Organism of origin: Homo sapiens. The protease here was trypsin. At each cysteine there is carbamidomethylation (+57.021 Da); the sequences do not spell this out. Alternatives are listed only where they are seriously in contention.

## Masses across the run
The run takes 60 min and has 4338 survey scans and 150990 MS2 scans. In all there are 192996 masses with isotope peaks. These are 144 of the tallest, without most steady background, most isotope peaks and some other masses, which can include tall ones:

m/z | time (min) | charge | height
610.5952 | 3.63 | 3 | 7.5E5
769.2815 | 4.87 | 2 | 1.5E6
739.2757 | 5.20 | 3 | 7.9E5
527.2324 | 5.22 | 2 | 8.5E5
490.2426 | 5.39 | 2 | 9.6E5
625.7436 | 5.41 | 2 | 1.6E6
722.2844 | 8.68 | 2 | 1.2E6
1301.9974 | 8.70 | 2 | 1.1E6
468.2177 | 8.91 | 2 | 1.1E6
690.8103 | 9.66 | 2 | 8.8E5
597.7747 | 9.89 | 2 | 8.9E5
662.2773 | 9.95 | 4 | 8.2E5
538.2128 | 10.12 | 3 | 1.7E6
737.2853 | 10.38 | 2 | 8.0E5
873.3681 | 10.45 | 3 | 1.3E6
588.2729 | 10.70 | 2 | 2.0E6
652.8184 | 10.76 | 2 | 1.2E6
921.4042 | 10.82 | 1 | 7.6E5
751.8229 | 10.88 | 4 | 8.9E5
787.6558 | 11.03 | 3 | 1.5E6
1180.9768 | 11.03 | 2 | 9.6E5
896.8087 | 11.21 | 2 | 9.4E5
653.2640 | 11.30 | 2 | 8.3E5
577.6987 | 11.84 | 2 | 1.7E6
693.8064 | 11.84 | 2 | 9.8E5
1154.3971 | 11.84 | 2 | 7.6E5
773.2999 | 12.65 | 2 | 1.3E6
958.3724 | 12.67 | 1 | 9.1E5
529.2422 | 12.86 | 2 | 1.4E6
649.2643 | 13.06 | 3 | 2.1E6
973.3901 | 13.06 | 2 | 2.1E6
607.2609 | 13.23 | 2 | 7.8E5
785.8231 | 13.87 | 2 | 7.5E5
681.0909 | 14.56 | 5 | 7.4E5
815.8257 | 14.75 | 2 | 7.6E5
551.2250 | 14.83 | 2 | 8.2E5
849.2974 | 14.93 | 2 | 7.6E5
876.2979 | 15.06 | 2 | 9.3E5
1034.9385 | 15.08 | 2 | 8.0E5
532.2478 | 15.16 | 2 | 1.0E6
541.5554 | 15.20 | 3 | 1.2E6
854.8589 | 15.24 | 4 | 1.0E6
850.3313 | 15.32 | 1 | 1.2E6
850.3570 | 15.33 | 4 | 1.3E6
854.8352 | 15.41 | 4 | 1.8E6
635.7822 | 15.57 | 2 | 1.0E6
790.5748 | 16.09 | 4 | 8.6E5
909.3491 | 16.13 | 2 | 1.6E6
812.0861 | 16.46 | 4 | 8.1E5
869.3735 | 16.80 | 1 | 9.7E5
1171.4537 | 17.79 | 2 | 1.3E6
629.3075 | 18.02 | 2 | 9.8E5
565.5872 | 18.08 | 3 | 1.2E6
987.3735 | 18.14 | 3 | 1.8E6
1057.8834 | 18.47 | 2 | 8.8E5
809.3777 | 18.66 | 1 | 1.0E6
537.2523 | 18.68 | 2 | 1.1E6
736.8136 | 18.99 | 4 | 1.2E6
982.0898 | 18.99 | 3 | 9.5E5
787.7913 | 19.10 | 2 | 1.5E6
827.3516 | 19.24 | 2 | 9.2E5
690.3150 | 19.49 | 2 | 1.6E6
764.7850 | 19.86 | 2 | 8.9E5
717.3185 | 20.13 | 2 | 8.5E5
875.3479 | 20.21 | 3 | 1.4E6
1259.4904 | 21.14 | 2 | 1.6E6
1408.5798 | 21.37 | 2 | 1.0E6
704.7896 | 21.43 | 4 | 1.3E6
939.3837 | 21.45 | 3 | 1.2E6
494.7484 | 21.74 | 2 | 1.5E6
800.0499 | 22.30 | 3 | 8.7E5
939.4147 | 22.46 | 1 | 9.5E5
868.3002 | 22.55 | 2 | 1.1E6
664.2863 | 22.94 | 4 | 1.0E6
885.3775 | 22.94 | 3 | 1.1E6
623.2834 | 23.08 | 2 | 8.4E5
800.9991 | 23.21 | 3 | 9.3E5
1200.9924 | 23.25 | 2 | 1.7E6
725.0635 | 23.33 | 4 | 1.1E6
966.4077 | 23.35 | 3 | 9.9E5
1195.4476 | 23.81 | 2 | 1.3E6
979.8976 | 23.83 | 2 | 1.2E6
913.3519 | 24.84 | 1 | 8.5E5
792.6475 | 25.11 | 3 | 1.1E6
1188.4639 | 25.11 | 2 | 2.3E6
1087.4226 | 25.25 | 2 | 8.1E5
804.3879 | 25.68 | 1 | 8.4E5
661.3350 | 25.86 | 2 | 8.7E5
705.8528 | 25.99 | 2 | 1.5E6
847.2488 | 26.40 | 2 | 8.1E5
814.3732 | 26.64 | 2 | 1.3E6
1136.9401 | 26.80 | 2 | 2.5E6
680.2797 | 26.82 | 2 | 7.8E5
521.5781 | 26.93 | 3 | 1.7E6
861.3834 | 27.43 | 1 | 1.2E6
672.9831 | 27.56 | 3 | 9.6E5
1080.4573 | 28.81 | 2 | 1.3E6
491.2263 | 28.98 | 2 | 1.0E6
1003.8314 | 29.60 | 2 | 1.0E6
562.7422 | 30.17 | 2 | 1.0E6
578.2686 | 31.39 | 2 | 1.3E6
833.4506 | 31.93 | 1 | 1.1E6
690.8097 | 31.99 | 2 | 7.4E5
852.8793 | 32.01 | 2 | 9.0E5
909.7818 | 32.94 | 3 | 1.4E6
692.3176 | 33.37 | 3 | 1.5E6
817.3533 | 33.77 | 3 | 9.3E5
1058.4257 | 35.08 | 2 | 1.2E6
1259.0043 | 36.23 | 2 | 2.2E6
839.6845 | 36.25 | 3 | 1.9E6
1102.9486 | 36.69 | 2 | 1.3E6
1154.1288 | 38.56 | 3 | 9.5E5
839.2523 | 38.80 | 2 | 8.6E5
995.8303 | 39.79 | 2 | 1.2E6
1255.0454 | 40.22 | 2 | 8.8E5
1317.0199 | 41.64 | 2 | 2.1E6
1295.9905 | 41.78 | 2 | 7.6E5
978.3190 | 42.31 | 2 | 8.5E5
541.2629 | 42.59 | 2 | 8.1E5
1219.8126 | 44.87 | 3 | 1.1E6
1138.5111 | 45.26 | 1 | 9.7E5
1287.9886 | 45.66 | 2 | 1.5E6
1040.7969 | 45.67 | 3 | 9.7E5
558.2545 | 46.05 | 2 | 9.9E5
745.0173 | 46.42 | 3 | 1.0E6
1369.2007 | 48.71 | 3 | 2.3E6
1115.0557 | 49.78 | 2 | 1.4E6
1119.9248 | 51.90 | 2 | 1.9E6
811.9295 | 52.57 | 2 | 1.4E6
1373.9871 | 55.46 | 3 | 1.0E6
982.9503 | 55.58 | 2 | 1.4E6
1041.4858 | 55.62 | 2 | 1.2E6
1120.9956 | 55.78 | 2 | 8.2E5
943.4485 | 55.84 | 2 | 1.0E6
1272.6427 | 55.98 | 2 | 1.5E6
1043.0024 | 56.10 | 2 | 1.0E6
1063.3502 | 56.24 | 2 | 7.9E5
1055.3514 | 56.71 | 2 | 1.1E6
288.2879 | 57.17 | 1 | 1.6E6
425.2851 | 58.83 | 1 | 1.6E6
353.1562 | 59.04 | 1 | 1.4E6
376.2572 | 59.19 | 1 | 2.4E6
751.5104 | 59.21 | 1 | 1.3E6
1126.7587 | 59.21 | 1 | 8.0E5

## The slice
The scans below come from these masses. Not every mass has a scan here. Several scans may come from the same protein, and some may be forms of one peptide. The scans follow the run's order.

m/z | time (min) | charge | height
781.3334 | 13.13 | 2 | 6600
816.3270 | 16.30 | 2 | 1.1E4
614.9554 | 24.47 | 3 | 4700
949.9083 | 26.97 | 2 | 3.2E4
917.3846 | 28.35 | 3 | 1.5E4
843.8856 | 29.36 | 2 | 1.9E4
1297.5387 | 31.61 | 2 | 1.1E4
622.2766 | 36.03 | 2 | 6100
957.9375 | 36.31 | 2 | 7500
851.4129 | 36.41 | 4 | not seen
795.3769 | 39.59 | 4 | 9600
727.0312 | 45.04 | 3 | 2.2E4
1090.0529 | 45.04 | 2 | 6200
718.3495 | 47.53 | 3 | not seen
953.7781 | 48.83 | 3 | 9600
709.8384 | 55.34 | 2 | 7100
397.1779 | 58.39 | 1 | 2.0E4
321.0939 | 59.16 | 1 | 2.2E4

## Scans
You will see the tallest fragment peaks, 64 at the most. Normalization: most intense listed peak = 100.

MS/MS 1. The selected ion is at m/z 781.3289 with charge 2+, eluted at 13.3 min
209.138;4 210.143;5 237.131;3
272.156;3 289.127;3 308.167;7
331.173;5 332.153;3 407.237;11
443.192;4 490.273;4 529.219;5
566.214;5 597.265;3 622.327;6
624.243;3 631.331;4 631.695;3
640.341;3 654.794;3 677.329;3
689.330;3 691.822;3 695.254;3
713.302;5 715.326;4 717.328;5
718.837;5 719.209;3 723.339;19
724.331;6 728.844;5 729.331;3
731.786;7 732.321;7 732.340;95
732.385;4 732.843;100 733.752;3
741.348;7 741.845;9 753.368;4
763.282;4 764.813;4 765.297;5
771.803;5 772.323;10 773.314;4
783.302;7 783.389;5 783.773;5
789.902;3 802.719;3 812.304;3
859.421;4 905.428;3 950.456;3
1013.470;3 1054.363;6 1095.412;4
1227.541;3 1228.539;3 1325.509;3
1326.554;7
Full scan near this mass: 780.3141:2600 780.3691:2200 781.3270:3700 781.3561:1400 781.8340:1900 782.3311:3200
Peak annotations: [(209.138, "a2+"), (237.131, "b2+"), (272.156, "int AVT"), (308.167, "b3+"), (331.173, "y3-H3PO4+"), (407.237, "b4+"), (490.273, "b5-H2O+"), (529.219, "y9-H3PO4++"), (566.214, "y4+"), (597.265, "y5-H3PO4+"), (622.327, "b6+"), (695.254, "y5+"), (732.340, "precursor-H3PO4++"), (732.843, "precursor-H3PO4++ iso1"), (753.368, "b7+"), (772.323, "precursor-H2O++"), (1054.363, "y8+"), (1227.541, "y11-H3PO4+"), (1228.539, "y11-H3PO4+ iso1"), (1325.509, "y11+")]
ID: HVAVTNMNEHSS(ph)R [tentative]; else HVAVTNMNEHS(ph)SR [tentative]
Source protein: Kinesin-1 heavy chain (KIF5B, P33176) (or a close relative)

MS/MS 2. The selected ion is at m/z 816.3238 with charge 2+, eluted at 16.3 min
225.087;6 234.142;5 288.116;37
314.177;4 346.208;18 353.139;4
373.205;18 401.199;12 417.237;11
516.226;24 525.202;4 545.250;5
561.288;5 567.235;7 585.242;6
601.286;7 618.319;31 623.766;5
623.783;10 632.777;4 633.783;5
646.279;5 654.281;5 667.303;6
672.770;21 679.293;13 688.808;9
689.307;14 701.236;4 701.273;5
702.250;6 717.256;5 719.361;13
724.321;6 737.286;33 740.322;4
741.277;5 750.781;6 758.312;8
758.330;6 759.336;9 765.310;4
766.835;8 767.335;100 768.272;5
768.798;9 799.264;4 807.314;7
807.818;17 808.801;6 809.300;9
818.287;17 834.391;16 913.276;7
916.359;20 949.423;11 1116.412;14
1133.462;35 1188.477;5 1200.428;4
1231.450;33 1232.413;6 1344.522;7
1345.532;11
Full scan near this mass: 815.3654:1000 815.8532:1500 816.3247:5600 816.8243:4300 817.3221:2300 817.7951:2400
Peak annotations: [(288.116, "b3+"), (346.208, "y3+"), (373.205, "a4+"), (401.199, "b4+"), (417.237, "y4+"), (516.226, "b5+"), (561.288, "y6+"), (567.235, "y12-H3PO4++"), (585.242, "b6-H3PO4+"), (601.286, "y7-NH3+"), (618.319, "y7+"), (623.783, "y13-H3PO4++"), (672.770, "y13++"), (719.361, "y8+"), (737.286, "y14++"), (767.335, "precursor-H3PO4++"), (807.314, "precursor-H2O++"), (807.818, "precursor-NH3++"), (834.391, "y9+"), (913.276, "b8+"), (916.359, "b9-H3PO4+"), (949.423, "y10+"), (1116.412, "y11+"), (1133.462, "y12-H3PO4+"), (1188.477, "b13-H3PO4+"), (1231.450, "y12+"), (1344.522, "y13+"), (1345.532, "y13+ iso1")]
ID: SAEIDS(ph)DDTGGSAAQK [firm]
Source protein: Kinesin-1 heavy chain (KIF5B, P33176)

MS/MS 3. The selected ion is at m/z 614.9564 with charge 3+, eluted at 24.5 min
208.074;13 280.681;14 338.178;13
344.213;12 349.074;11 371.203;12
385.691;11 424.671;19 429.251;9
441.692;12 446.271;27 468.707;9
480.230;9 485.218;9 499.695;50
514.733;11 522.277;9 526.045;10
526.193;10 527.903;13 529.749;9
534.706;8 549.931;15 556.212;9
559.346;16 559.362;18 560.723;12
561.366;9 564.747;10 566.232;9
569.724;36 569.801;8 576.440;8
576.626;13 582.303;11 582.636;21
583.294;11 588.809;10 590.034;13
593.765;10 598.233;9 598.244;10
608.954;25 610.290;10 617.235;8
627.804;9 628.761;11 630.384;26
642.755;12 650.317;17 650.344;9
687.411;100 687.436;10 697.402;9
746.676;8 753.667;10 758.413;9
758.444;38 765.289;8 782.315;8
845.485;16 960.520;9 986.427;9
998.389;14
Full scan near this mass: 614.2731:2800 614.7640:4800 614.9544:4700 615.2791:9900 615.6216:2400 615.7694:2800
Peak annotations: [(344.213, "y7++"), (429.251, "y4-NH3+"), (446.271, "y4+"), (499.695, "b8++"), (522.277, "y11-H2O++"), (529.749, "b10-H3PO4++"), (534.706, "b9-NH3++"), (559.362, "y5+"), (569.724, "b10-H2O++"), (582.303, "precursor-H3PO4+++"), (582.636, "precursor-H3PO4+++ iso1"), (593.765, "b12-H3PO4++"), (598.244, "b11-H2O++"), (608.954, "precursor-H2O+++"), (630.384, "y6+"), (642.755, "b12++"), (650.317, "b13-H3PO4++"), (687.411, "y7+"), (758.444, "y8+"), (765.289, "b6-NH3+"), (782.315, "b6+"), (845.485, "y9+"), (960.520, "y10+"), (998.389, "b8+")]
ID: RKES(ph)SNTDSAGALGTLR [tentative]; else RKESS(ph)NTDSAGALGTLR [tentative]
Source protein: Nitric oxide synthase 3 (NOS3, P29474)

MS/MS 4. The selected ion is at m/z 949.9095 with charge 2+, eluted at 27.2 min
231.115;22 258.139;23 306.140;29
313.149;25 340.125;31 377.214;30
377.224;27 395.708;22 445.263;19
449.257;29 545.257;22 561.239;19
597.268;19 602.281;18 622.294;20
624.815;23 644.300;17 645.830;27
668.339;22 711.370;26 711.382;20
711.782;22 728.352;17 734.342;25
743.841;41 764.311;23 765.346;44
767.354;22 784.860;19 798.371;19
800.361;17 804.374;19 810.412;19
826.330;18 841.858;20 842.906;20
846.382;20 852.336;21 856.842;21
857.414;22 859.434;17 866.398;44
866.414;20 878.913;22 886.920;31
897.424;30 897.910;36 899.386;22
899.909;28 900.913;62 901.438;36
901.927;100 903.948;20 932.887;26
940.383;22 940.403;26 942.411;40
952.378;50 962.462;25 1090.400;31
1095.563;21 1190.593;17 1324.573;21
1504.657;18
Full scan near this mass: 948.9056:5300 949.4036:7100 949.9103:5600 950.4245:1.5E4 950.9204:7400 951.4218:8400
Peak annotations: [(231.115, "b2-H2O+"), (306.140, "b3+"), (711.782, "y15++"), (765.346, "y8+"), (866.398, "y9+"), (940.403, "precursor-H2O++"), (1324.573, "y15-H3PO4+")]
ID: FTGVASGS(ph)TGSTGSCSVGAK via the M+1 peak [speculative]; else FTGVAS(ph)GSTGSTGSCSVGAK via the M+1 peak [speculative]; else FTGVASGST(ph)GSTGSCSVGAK via the M+1 peak [speculative]
Source protein: Serine/threonine-protein kinase tousled-like 1 (TLK1, Q9UKI8), if the peptide is right

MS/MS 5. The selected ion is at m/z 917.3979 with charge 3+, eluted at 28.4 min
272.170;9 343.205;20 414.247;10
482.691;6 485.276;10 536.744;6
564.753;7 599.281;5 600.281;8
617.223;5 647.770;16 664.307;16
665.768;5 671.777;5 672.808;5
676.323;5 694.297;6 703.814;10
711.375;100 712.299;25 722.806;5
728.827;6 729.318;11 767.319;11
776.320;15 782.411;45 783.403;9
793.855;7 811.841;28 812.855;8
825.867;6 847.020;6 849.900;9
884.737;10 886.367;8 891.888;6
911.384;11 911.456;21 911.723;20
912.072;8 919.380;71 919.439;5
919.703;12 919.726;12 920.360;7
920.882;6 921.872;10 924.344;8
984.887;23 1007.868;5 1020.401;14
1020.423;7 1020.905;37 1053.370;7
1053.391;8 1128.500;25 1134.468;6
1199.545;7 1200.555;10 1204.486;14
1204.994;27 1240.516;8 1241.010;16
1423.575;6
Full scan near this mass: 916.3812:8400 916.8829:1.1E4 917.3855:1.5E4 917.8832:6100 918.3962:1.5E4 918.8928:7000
Peak annotations: [(272.170, "y2+"), (343.205, "y3+"), (414.247, "y4+"), (485.276, "y5+"), (564.753, "y11++"), (600.281, "y12++"), (647.770, "b13++"), (664.307, "y13++"), (711.375, "y7+"), (712.299, "b14++"), (728.827, "y14++"), (767.319, "b15-H2O++"), (776.320, "b15++"), (782.411, "y8+"), (811.841, "b16++"), (884.737, "precursor-H3PO4+++"), (911.384, "precursor-H2O+++"), (911.456, "y9+"), (911.723, "precursor-NH3+++"), (920.360, "b18++"), (924.344, "b10+"), (984.887, "b19++"), (1020.401, "b20++"), (1053.391, "b11+"), (1128.500, "y11+"), (1199.545, "y12+"), (1200.555, "y12+ iso1"), (1204.486, "b24++"), (1204.994, "b24++ iso1"), (1423.575, "b14+")]
ID: RGEAAS(ph)GSGAELQEQAGCEAPEAAAPR [tentative]; else RGEAASGS(ph)GAELQEQAGCEAPEAAAPR [tentative]
Source protein: Protein FAM8A1 (FAM8A1, Q9UBU6)

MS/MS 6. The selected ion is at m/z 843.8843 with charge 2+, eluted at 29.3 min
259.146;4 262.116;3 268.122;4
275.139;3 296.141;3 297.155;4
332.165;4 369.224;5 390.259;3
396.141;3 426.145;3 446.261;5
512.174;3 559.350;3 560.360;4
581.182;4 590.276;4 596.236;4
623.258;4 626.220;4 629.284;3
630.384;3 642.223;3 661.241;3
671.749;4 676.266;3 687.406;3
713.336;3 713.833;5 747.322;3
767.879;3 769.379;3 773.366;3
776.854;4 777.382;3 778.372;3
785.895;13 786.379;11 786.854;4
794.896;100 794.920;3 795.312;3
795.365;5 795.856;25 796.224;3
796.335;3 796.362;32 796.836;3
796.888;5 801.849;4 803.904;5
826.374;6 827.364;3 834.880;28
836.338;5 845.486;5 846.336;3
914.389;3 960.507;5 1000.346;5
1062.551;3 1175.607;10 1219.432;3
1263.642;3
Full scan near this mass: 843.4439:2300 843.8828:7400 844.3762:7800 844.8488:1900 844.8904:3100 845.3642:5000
Peak annotations: [(512.174, "b4+"), (559.350, "y5+"), (626.220, "b5+"), (629.284, "b6-H3PO4+"), (630.384, "y6+"), (687.406, "y7+"), (794.896, "precursor-H3PO4++"), (834.880, "precursor-H2O++"), (845.486, "y9+"), (960.507, "y10+"), (1000.346, "b9+"), (1175.607, "y12+")]
ID: KESS(ph)NTDSAGALGTLR [tentative]; else KES(ph)SNTDSAGALGTLR [tentative]
Source protein: Nitric oxide synthase 3 (NOS3, P29474)

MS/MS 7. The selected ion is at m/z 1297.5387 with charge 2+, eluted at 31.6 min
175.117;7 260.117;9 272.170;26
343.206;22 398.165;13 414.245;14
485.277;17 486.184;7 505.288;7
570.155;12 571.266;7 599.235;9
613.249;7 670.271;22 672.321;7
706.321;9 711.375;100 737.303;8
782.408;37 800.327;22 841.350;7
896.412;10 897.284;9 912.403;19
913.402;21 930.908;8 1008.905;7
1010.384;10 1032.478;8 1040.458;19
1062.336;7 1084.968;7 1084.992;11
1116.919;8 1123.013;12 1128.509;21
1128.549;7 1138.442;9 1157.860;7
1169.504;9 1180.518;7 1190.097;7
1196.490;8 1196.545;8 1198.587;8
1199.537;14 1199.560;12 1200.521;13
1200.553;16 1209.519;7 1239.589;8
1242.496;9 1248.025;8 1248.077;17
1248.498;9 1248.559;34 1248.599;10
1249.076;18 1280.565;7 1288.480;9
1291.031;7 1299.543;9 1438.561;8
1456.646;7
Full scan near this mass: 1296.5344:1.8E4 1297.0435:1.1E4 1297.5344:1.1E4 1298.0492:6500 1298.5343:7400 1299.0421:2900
Peak annotations: [(175.117, "y1+"), (272.170, "y2+"), (343.206, "y3+"), (398.165, "b5-H3PO4+"), (414.245, "y4+"), (485.277, "y5+"), (599.235, "b8-H3PO4+"), (670.271, "b9-H3PO4+"), (711.375, "y7+"), (782.408, "y8+"), (897.284, "b10+"), (912.403, "b11-H3PO4+"), (913.402, "b11-H3PO4+ iso1"), (1010.384, "b11+"), (1040.458, "b12-H3PO4+"), (1128.509, "y11+"), (1138.442, "b12+"), (1169.504, "b13-H3PO4+"), (1199.537, "y12+"), (1248.559, "precursor-H3PO4++"), (1456.646, "y14+")]
ID: GEAAS(ph)GSGAELQEQAGCEAPEAAAPR [fair]; else GEAASGS(ph)GAELQEQAGCEAPEAAAPR [speculative]
Source protein: Protein FAM8A1 (FAM8A1, Q9UBU6)

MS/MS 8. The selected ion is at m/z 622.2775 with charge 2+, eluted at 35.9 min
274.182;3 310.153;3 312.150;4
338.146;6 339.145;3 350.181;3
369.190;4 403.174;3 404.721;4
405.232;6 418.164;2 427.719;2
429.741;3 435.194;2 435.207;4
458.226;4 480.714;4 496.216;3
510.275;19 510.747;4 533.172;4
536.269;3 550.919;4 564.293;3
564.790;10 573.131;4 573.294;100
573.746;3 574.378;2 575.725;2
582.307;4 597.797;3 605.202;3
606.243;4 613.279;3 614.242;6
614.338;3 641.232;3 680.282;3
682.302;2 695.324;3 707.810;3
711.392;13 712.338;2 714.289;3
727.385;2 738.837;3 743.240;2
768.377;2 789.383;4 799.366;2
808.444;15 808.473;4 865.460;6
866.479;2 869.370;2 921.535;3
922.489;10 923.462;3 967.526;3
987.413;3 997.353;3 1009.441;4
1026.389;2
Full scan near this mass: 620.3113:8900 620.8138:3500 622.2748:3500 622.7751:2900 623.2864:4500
Peak annotations: [(274.182, "y2+"), (338.146, "b5-H3PO4+"), (404.721, "y7++"), (435.194, "b6-H3PO4+"), (510.275, "y10++"), (533.172, "b6+"), (573.294, "precursor-H3PO4++"), (613.279, "precursor-H2O++"), (614.338, "y5+"), (711.392, "y6+"), (808.444, "y7+"), (865.460, "y8+"), (922.489, "y9+")]
ID: GS(ph)PGGPPPGWVR [firm]
Source protein: Nitric oxide synthase 3 (NOS3, P29474)

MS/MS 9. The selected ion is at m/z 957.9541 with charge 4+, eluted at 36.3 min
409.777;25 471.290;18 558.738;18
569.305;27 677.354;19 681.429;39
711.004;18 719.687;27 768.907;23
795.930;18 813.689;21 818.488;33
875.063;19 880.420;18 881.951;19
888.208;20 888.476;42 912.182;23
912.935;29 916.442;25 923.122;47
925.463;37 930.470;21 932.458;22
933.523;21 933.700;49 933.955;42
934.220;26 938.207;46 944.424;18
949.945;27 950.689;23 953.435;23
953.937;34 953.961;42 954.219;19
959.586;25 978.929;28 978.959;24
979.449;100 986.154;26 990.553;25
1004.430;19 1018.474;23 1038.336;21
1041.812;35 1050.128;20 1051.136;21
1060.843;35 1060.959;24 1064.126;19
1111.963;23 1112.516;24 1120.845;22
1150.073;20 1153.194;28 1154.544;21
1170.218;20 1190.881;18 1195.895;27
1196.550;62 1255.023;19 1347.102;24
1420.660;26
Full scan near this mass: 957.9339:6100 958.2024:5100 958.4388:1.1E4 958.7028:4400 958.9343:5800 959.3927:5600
Peak annotations: [(471.290, "y4+"), (569.305, "y10++"), (681.429, "y6+"), (795.930, "y15++"), (818.488, "y7+"), (933.523, "y8+"), (978.959, "b19-H3PO4++"), (990.553, "y9+"), (1004.430, "b29+++"), (1050.128, "b30+++"), (1153.194, "b33+++"), (1195.895, "b34+++")]
ID: S(ph)PQNSHSHSTPSSSVRPNSPSPTALAFGDHPIVQPK [tentative]; else SPQNSHSHSTPSSSVRPNS(ph)PSPTALAFGDHPIVQPK [speculative]; else SPQNSHSHST(ph)PSSSVRPNSPSPTALAFGDHPIVQPK [speculative]
Source protein: Serine/threonine-protein kinase tousled-like 1 (TLK1, Q9UKI8), if the peptide is right

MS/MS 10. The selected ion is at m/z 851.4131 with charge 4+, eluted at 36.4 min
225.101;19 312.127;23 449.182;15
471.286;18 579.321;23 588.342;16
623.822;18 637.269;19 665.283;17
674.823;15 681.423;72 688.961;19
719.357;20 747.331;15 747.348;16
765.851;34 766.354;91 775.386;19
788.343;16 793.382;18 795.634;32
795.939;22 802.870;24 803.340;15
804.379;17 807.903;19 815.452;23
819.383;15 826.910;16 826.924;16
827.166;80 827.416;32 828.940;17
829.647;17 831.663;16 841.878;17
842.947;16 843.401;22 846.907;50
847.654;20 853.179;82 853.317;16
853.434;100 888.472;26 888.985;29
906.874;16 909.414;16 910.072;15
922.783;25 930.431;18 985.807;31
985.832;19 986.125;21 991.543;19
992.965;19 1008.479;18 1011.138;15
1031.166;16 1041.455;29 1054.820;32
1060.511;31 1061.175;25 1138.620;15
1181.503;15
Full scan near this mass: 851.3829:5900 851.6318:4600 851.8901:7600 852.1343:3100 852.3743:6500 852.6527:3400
Peak annotations: -
ID: no peptide assigned

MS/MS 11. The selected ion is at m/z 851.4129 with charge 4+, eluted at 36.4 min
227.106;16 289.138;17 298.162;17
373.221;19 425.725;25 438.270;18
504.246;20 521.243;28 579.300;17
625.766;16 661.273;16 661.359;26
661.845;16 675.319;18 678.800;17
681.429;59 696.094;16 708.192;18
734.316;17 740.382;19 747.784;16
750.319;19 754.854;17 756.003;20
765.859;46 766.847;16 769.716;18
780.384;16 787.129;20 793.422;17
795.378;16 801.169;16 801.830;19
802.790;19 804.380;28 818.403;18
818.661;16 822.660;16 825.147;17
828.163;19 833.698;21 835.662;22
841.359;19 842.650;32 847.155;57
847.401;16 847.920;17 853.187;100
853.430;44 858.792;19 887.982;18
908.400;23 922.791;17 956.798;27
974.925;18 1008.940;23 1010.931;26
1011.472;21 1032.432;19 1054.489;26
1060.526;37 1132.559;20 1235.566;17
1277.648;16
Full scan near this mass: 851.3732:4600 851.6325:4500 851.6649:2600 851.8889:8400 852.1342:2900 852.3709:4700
Peak annotations: -
ID: not identified

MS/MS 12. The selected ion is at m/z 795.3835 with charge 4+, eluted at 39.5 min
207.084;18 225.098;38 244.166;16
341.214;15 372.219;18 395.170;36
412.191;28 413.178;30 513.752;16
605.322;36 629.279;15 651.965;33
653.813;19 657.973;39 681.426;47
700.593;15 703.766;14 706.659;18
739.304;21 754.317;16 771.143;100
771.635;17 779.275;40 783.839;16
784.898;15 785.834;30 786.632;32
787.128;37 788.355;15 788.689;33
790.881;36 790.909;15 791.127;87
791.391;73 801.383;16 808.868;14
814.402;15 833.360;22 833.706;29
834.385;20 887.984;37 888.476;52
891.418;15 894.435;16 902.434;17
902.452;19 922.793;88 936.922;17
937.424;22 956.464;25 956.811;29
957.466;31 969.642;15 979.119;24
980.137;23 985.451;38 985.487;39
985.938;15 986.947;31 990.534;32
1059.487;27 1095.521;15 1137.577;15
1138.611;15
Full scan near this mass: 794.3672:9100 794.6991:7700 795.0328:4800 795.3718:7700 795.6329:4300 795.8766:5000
Peak annotations: [(207.084, "b2-H2O+"), (225.098, "b2+"), (244.166, "y2+"), (341.214, "y6++"), (372.219, "y3+"), (395.170, "b4-H2O+"), (413.178, "b4+"), (513.752, "b10++"), (653.813, "b13-H3PO4++"), (681.426, "y6+"), (785.834, "b15-H2O++"), (790.881, "precursor-H2O++++"), (791.127, "precursor-NH3++++"), (833.360, "b24+++"), (887.984, "y17++"), (922.793, "y26+++"), (956.464, "y27+++"), (979.119, "b28+++"), (985.487, "y28+++"), (985.938, "b19++"), (990.534, "y9+")]
ID: SHSTPSSSVRPNS(ph)PSPTALAFGDHPIVQPK [fair]; else SHSTPSS(ph)SVRPNSPSPTALAFGDHPIVQPK [speculative]; else SHSTPSSS(ph)VRPNSPSPTALAFGDHPIVQPK [speculative]
Source protein: Serine/threonine-protein kinase tousled-like 1 (TLK1, Q9UKI8), if the peptide is right

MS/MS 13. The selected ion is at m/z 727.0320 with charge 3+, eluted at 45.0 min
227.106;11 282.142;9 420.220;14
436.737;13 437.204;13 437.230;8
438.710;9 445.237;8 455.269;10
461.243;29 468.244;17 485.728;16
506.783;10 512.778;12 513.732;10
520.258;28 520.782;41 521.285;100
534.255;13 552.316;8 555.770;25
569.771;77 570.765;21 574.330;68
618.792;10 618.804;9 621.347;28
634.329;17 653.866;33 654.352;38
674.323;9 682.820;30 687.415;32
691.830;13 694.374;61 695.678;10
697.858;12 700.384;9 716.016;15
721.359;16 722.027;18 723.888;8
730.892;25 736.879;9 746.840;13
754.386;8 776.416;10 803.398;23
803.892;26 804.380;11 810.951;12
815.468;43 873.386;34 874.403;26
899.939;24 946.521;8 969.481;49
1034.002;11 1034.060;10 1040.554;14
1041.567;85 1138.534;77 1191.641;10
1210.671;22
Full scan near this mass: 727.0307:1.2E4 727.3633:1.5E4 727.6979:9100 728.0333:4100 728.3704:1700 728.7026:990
Peak annotations: [(282.142, "b3-NH3+"), (420.220, "int PGPPA"), (436.737, "b9-H3PO4++"), (437.204, "b8++"), (455.269, "b4+"), (461.243, "y4+"), (468.244, "int PEQL"), (485.728, "b9++"), (512.778, "y9-NH3++"), (520.782, "b11-H3PO4++"), (521.285, "y9++"), (534.255, "b10++"), (552.316, "b5+"), (569.771, "b11++"), (574.330, "y5+"), (621.347, "b6-H3PO4+"), (653.866, "y12++"), (682.820, "b13++"), (687.415, "y6+"), (694.374, "precursor-H3PO4+++"), (697.858, "b14-H3PO4++"), (721.359, "precursor-NH3+++"), (730.892, "y14++"), (746.840, "b14++"), (803.398, "b15++"), (803.892, "b15++ iso1"), (810.951, "b16-H3PO4++"), (815.468, "y7+"), (873.386, "b8+"), (969.481, "y18++"), (1040.554, "b11-H3PO4+"), (1041.567, "y9+"), (1138.534, "b11+"), (1191.641, "y11-H2O+")]
ID: LQGRPS(ph)PGPPAPEQLLSQAR [firm]
Source protein: Nitric oxide synthase 3 (NOS3, P29474)

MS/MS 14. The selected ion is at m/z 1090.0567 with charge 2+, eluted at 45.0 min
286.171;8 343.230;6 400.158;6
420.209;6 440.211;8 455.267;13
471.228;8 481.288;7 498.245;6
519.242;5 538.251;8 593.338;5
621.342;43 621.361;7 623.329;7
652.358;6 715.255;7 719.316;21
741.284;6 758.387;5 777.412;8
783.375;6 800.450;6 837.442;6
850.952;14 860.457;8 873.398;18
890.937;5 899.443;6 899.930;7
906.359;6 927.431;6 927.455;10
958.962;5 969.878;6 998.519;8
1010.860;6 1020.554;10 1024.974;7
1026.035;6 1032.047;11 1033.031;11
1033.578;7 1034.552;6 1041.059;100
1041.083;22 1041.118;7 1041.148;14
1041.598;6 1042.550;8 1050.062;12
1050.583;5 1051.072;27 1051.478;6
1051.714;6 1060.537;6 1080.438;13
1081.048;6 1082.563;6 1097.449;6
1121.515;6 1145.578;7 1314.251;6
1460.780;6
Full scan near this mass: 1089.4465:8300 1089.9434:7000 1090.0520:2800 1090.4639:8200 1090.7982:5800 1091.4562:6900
Peak annotations: [(455.267, "b4+"), (621.342, "b6-H3PO4+"), (719.316, "b6+"), (873.398, "b8+"), (958.962, "b18-NH3++"), (1041.059, "precursor-H3PO4++"), (1081.048, "precursor-H2O++"), (1121.515, "b11-NH3+"), (1460.780, "y14+")]
ID: LQGRPS(ph)PGPPAPEQLLSQAR [tentative]
Source protein: Nitric oxide synthase 3 (NOS3, P29474), if the peptide is right

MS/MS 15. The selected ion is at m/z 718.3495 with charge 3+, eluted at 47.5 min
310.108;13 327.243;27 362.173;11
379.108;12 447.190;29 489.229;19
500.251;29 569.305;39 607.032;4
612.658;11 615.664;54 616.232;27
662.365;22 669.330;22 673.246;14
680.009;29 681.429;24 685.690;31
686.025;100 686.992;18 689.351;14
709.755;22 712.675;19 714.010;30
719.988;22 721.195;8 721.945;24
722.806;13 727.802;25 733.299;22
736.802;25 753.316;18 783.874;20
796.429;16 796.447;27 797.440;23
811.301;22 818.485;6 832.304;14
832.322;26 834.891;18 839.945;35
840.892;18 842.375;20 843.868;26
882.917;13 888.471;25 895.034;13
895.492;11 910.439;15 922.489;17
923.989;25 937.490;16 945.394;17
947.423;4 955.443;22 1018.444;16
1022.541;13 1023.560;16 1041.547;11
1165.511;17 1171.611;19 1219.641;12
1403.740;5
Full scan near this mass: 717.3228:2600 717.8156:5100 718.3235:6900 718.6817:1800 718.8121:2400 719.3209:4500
Peak annotations: [(569.305, "y10++"), (681.429, "y6+"), (685.690, "precursor-H3PO4+++"), (712.675, "precursor-NH3+++"), (727.802, "b14-H2O++"), (818.485, "y7+"), (832.322, "b8+"), (922.489, "y18-H3PO4++"), (945.394, "b9+"), (955.443, "b18++")]
ID: PNS(ph)PSPTALAFGDHPIVQPK [tentative]; else PNSPS(ph)PTALAFGDHPIVQPK [speculative]
Source protein: Serine/threonine-protein kinase tousled-like 1 (TLK1, Q9UKI8), if the peptide is right

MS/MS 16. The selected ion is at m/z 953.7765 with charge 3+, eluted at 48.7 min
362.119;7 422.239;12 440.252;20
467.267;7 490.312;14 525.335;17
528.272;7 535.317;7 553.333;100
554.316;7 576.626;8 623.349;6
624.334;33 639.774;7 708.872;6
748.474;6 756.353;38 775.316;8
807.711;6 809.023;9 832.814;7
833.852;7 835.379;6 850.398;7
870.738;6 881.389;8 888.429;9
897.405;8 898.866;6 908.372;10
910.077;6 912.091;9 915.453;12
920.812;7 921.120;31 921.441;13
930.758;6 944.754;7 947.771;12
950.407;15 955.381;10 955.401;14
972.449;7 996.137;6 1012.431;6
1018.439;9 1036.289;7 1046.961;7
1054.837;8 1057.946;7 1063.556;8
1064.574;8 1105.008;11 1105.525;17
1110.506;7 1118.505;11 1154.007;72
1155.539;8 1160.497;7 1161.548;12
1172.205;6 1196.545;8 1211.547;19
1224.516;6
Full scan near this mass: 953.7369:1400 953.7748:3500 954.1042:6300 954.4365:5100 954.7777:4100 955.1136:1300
Peak annotations: [(422.239, "b5-H2O+"), (440.252, "b5+"), (525.335, "a6+"), (535.317, "b6-H2O+"), (553.333, "b6+"), (624.334, "y6+"), (756.353, "y14++"), (921.120, "precursor-H3PO4+++"), (947.771, "precursor-H2O+++"), (972.449, "y18-H3PO4++"), (1012.431, "y18-H2O++"), (1105.008, "y21-H3PO4++"), (1118.505, "b21++"), (1154.007, "y21++")]
ID: APASLLPPAPEHS(ph)PPSS(ph)PLTQPPEGPK [speculative]; else APASLLPPAPEHSPPSS(ph)PLT(ph)QPPEGPK [speculative]; else APASLLPPAPEHS(ph)PPSSPLT(ph)QPPEGPK [speculative]; else APASLLPPAPEHSPPS(ph)S(ph)PLTQPPEGPK [speculative]
Source protein: Nitric oxide synthase 3 (NOS3, P29474), if the peptide is right

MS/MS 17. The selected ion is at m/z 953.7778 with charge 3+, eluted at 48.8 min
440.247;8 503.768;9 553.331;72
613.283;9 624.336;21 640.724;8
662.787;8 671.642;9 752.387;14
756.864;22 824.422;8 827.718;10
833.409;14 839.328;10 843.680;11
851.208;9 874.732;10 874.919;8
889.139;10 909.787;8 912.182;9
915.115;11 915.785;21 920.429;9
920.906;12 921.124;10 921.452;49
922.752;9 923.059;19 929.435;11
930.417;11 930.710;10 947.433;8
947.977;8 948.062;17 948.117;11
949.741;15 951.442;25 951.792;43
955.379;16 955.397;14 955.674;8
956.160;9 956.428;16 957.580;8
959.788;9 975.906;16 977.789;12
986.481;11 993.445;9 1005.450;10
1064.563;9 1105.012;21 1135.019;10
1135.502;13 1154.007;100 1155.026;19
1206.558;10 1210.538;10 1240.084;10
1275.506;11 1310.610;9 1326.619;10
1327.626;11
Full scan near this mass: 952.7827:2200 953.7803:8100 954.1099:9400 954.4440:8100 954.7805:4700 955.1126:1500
Peak annotations: [(440.247, "b5+"), (553.331, "b6+"), (624.336, "y6+"), (752.387, "y7+"), (921.124, "precursor-H3PO4+++"), (948.117, "precursor-NH3+++"), (1105.012, "y21-H3PO4++"), (1154.007, "y21++"), (1206.558, "b23-H2O++"), (1210.538, "y22++"), (1310.610, "y24++")]
ID: APASLLPPAPEHS(ph)PPSS(ph)PLTQPPEGPK [speculative]; else APASLLPPAPEHSPPS(ph)S(ph)PLTQPPEGPK [speculative]; else APASLLPPAPEHSPPSS(ph)PLT(ph)QPPEGPK [speculative]; else APASLLPPAPEHS(ph)PPS(ph)SPLTQPPEGPK [speculative]
Source protein: Nitric oxide synthase 3 (NOS3, P29474), if the peptide is right

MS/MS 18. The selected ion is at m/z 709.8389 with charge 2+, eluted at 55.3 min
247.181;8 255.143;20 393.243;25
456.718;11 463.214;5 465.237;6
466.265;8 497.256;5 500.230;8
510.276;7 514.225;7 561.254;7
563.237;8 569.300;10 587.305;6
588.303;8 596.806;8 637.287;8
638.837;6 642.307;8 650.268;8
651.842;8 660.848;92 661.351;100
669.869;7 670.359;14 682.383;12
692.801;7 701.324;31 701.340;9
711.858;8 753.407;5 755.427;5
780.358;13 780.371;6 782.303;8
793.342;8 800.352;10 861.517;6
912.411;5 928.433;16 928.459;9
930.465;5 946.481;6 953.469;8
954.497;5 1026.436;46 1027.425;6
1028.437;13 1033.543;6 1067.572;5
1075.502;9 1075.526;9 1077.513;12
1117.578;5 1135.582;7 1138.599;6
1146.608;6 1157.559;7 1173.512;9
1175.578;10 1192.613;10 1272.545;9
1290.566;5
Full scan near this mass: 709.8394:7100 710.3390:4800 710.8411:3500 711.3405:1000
Peak annotations: [(255.143, "b3-H3PO4+"), (393.243, "y3+"), (569.300, "b6-H3PO4+"), (596.806, "y11-H3PO4++"), (637.287, "y11-NH3++"), (660.848, "precursor-H3PO4++"), (661.351, "precursor-H3PO4++ iso1"), (682.383, "b7-H3PO4+"), (701.324, "precursor-NH3++"), (780.371, "b7+"), (928.459, "b9-H3PO4+"), (953.469, "y8+"), (1026.436, "b9+"), (1075.526, "b10-H3PO4+"), (1135.582, "y10-H3PO4+"), (1173.512, "b10+"), (1192.613, "y11-H3PO4+"), (1272.545, "b11+"), (1290.566, "y11+")]
ID: KGS(ph)LSNLMDFVK [good]; else KGSLS(ph)NLMDFVK [speculative]
Source protein: Cytosolic phospholipase A2 gamma (PLA2G4C, Q9UP65)

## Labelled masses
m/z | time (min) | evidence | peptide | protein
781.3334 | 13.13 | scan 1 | HVAVTNMNEHSS(ph)R (site uncertain) | KIF5B (or a close relative)
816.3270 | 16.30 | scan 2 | SAEIDS(ph)DDTGGSAAQK | KIF5B
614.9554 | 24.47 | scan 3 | RKES(ph)SNTDSAGALGTLR (site uncertain) | NOS3
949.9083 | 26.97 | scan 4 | FTGVASGS(ph)TGSTGSCSVGAK via the M+1 peak (only a guess) | TLK1, if the peptide is right
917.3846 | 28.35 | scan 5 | RGEAAS(ph)GSGAELQEQAGCEAPEAAAPR (site uncertain) | FAM8A1
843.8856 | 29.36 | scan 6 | KESS(ph)NTDSAGALGTLR (site uncertain) | NOS3
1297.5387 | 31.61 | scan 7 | GEAAS(ph)GSGAELQEQAGCEAPEAAAPR (site uncertain) | FAM8A1
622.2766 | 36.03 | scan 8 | GS(ph)PGGPPPGWVR | NOS3
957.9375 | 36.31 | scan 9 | S(ph)PQNSHSHSTPSSSVRPNSPSPTALAFGDHPIVQPK (uncertain) | TLK1, if the peptide is right
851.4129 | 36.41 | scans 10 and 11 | not assigned | -
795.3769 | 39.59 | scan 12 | SHSTPSSSVRPNS(ph)PSPTALAFGDHPIVQPK (uncertain) | TLK1, if the peptide is right
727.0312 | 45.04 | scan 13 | LQGRPS(ph)PGPPAPEQLLSQAR | NOS3
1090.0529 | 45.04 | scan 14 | LQGRPS(ph)PGPPAPEQLLSQAR (uncertain) | NOS3, if the peptide is right
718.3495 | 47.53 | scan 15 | PNS(ph)PSPTALAFGDHPIVQPK (only a guess) | TLK1, if the peptide is right
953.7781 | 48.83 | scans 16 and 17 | APASLLPPAPEHS(ph)PPSS(ph)PLTQPPEGPK (only a guess) | NOS3, if the peptide is right
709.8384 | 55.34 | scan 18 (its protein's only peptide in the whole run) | KGS(ph)LSNLMDFVK (site uncertain) | PLA2G4C (rests on one peptide)
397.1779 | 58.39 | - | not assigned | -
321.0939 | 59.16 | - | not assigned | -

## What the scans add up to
- Scans 1 and 2: 2 peptides of Kinesin-1 heavy chain (KIF5B, P33176). These scans cover residues 191-203 and 814-829 of its 963 residues. 1 of the peptides could also come from a close relative.
- Scans 3, 6, 8 and 13: 4 peptides of Nitric oxide synthase 3 (NOS3, P29474). These scans cover residues 109-128, 630-646 and 835-846 of its 1203 residues. Scans 14, 16 and 17 may belong here too.
- Scans 5 and 7: 2 peptides of Protein FAM8A1 (FAM8A1, Q9UBU6). These scans cover residues 76-102 of its 413 residues.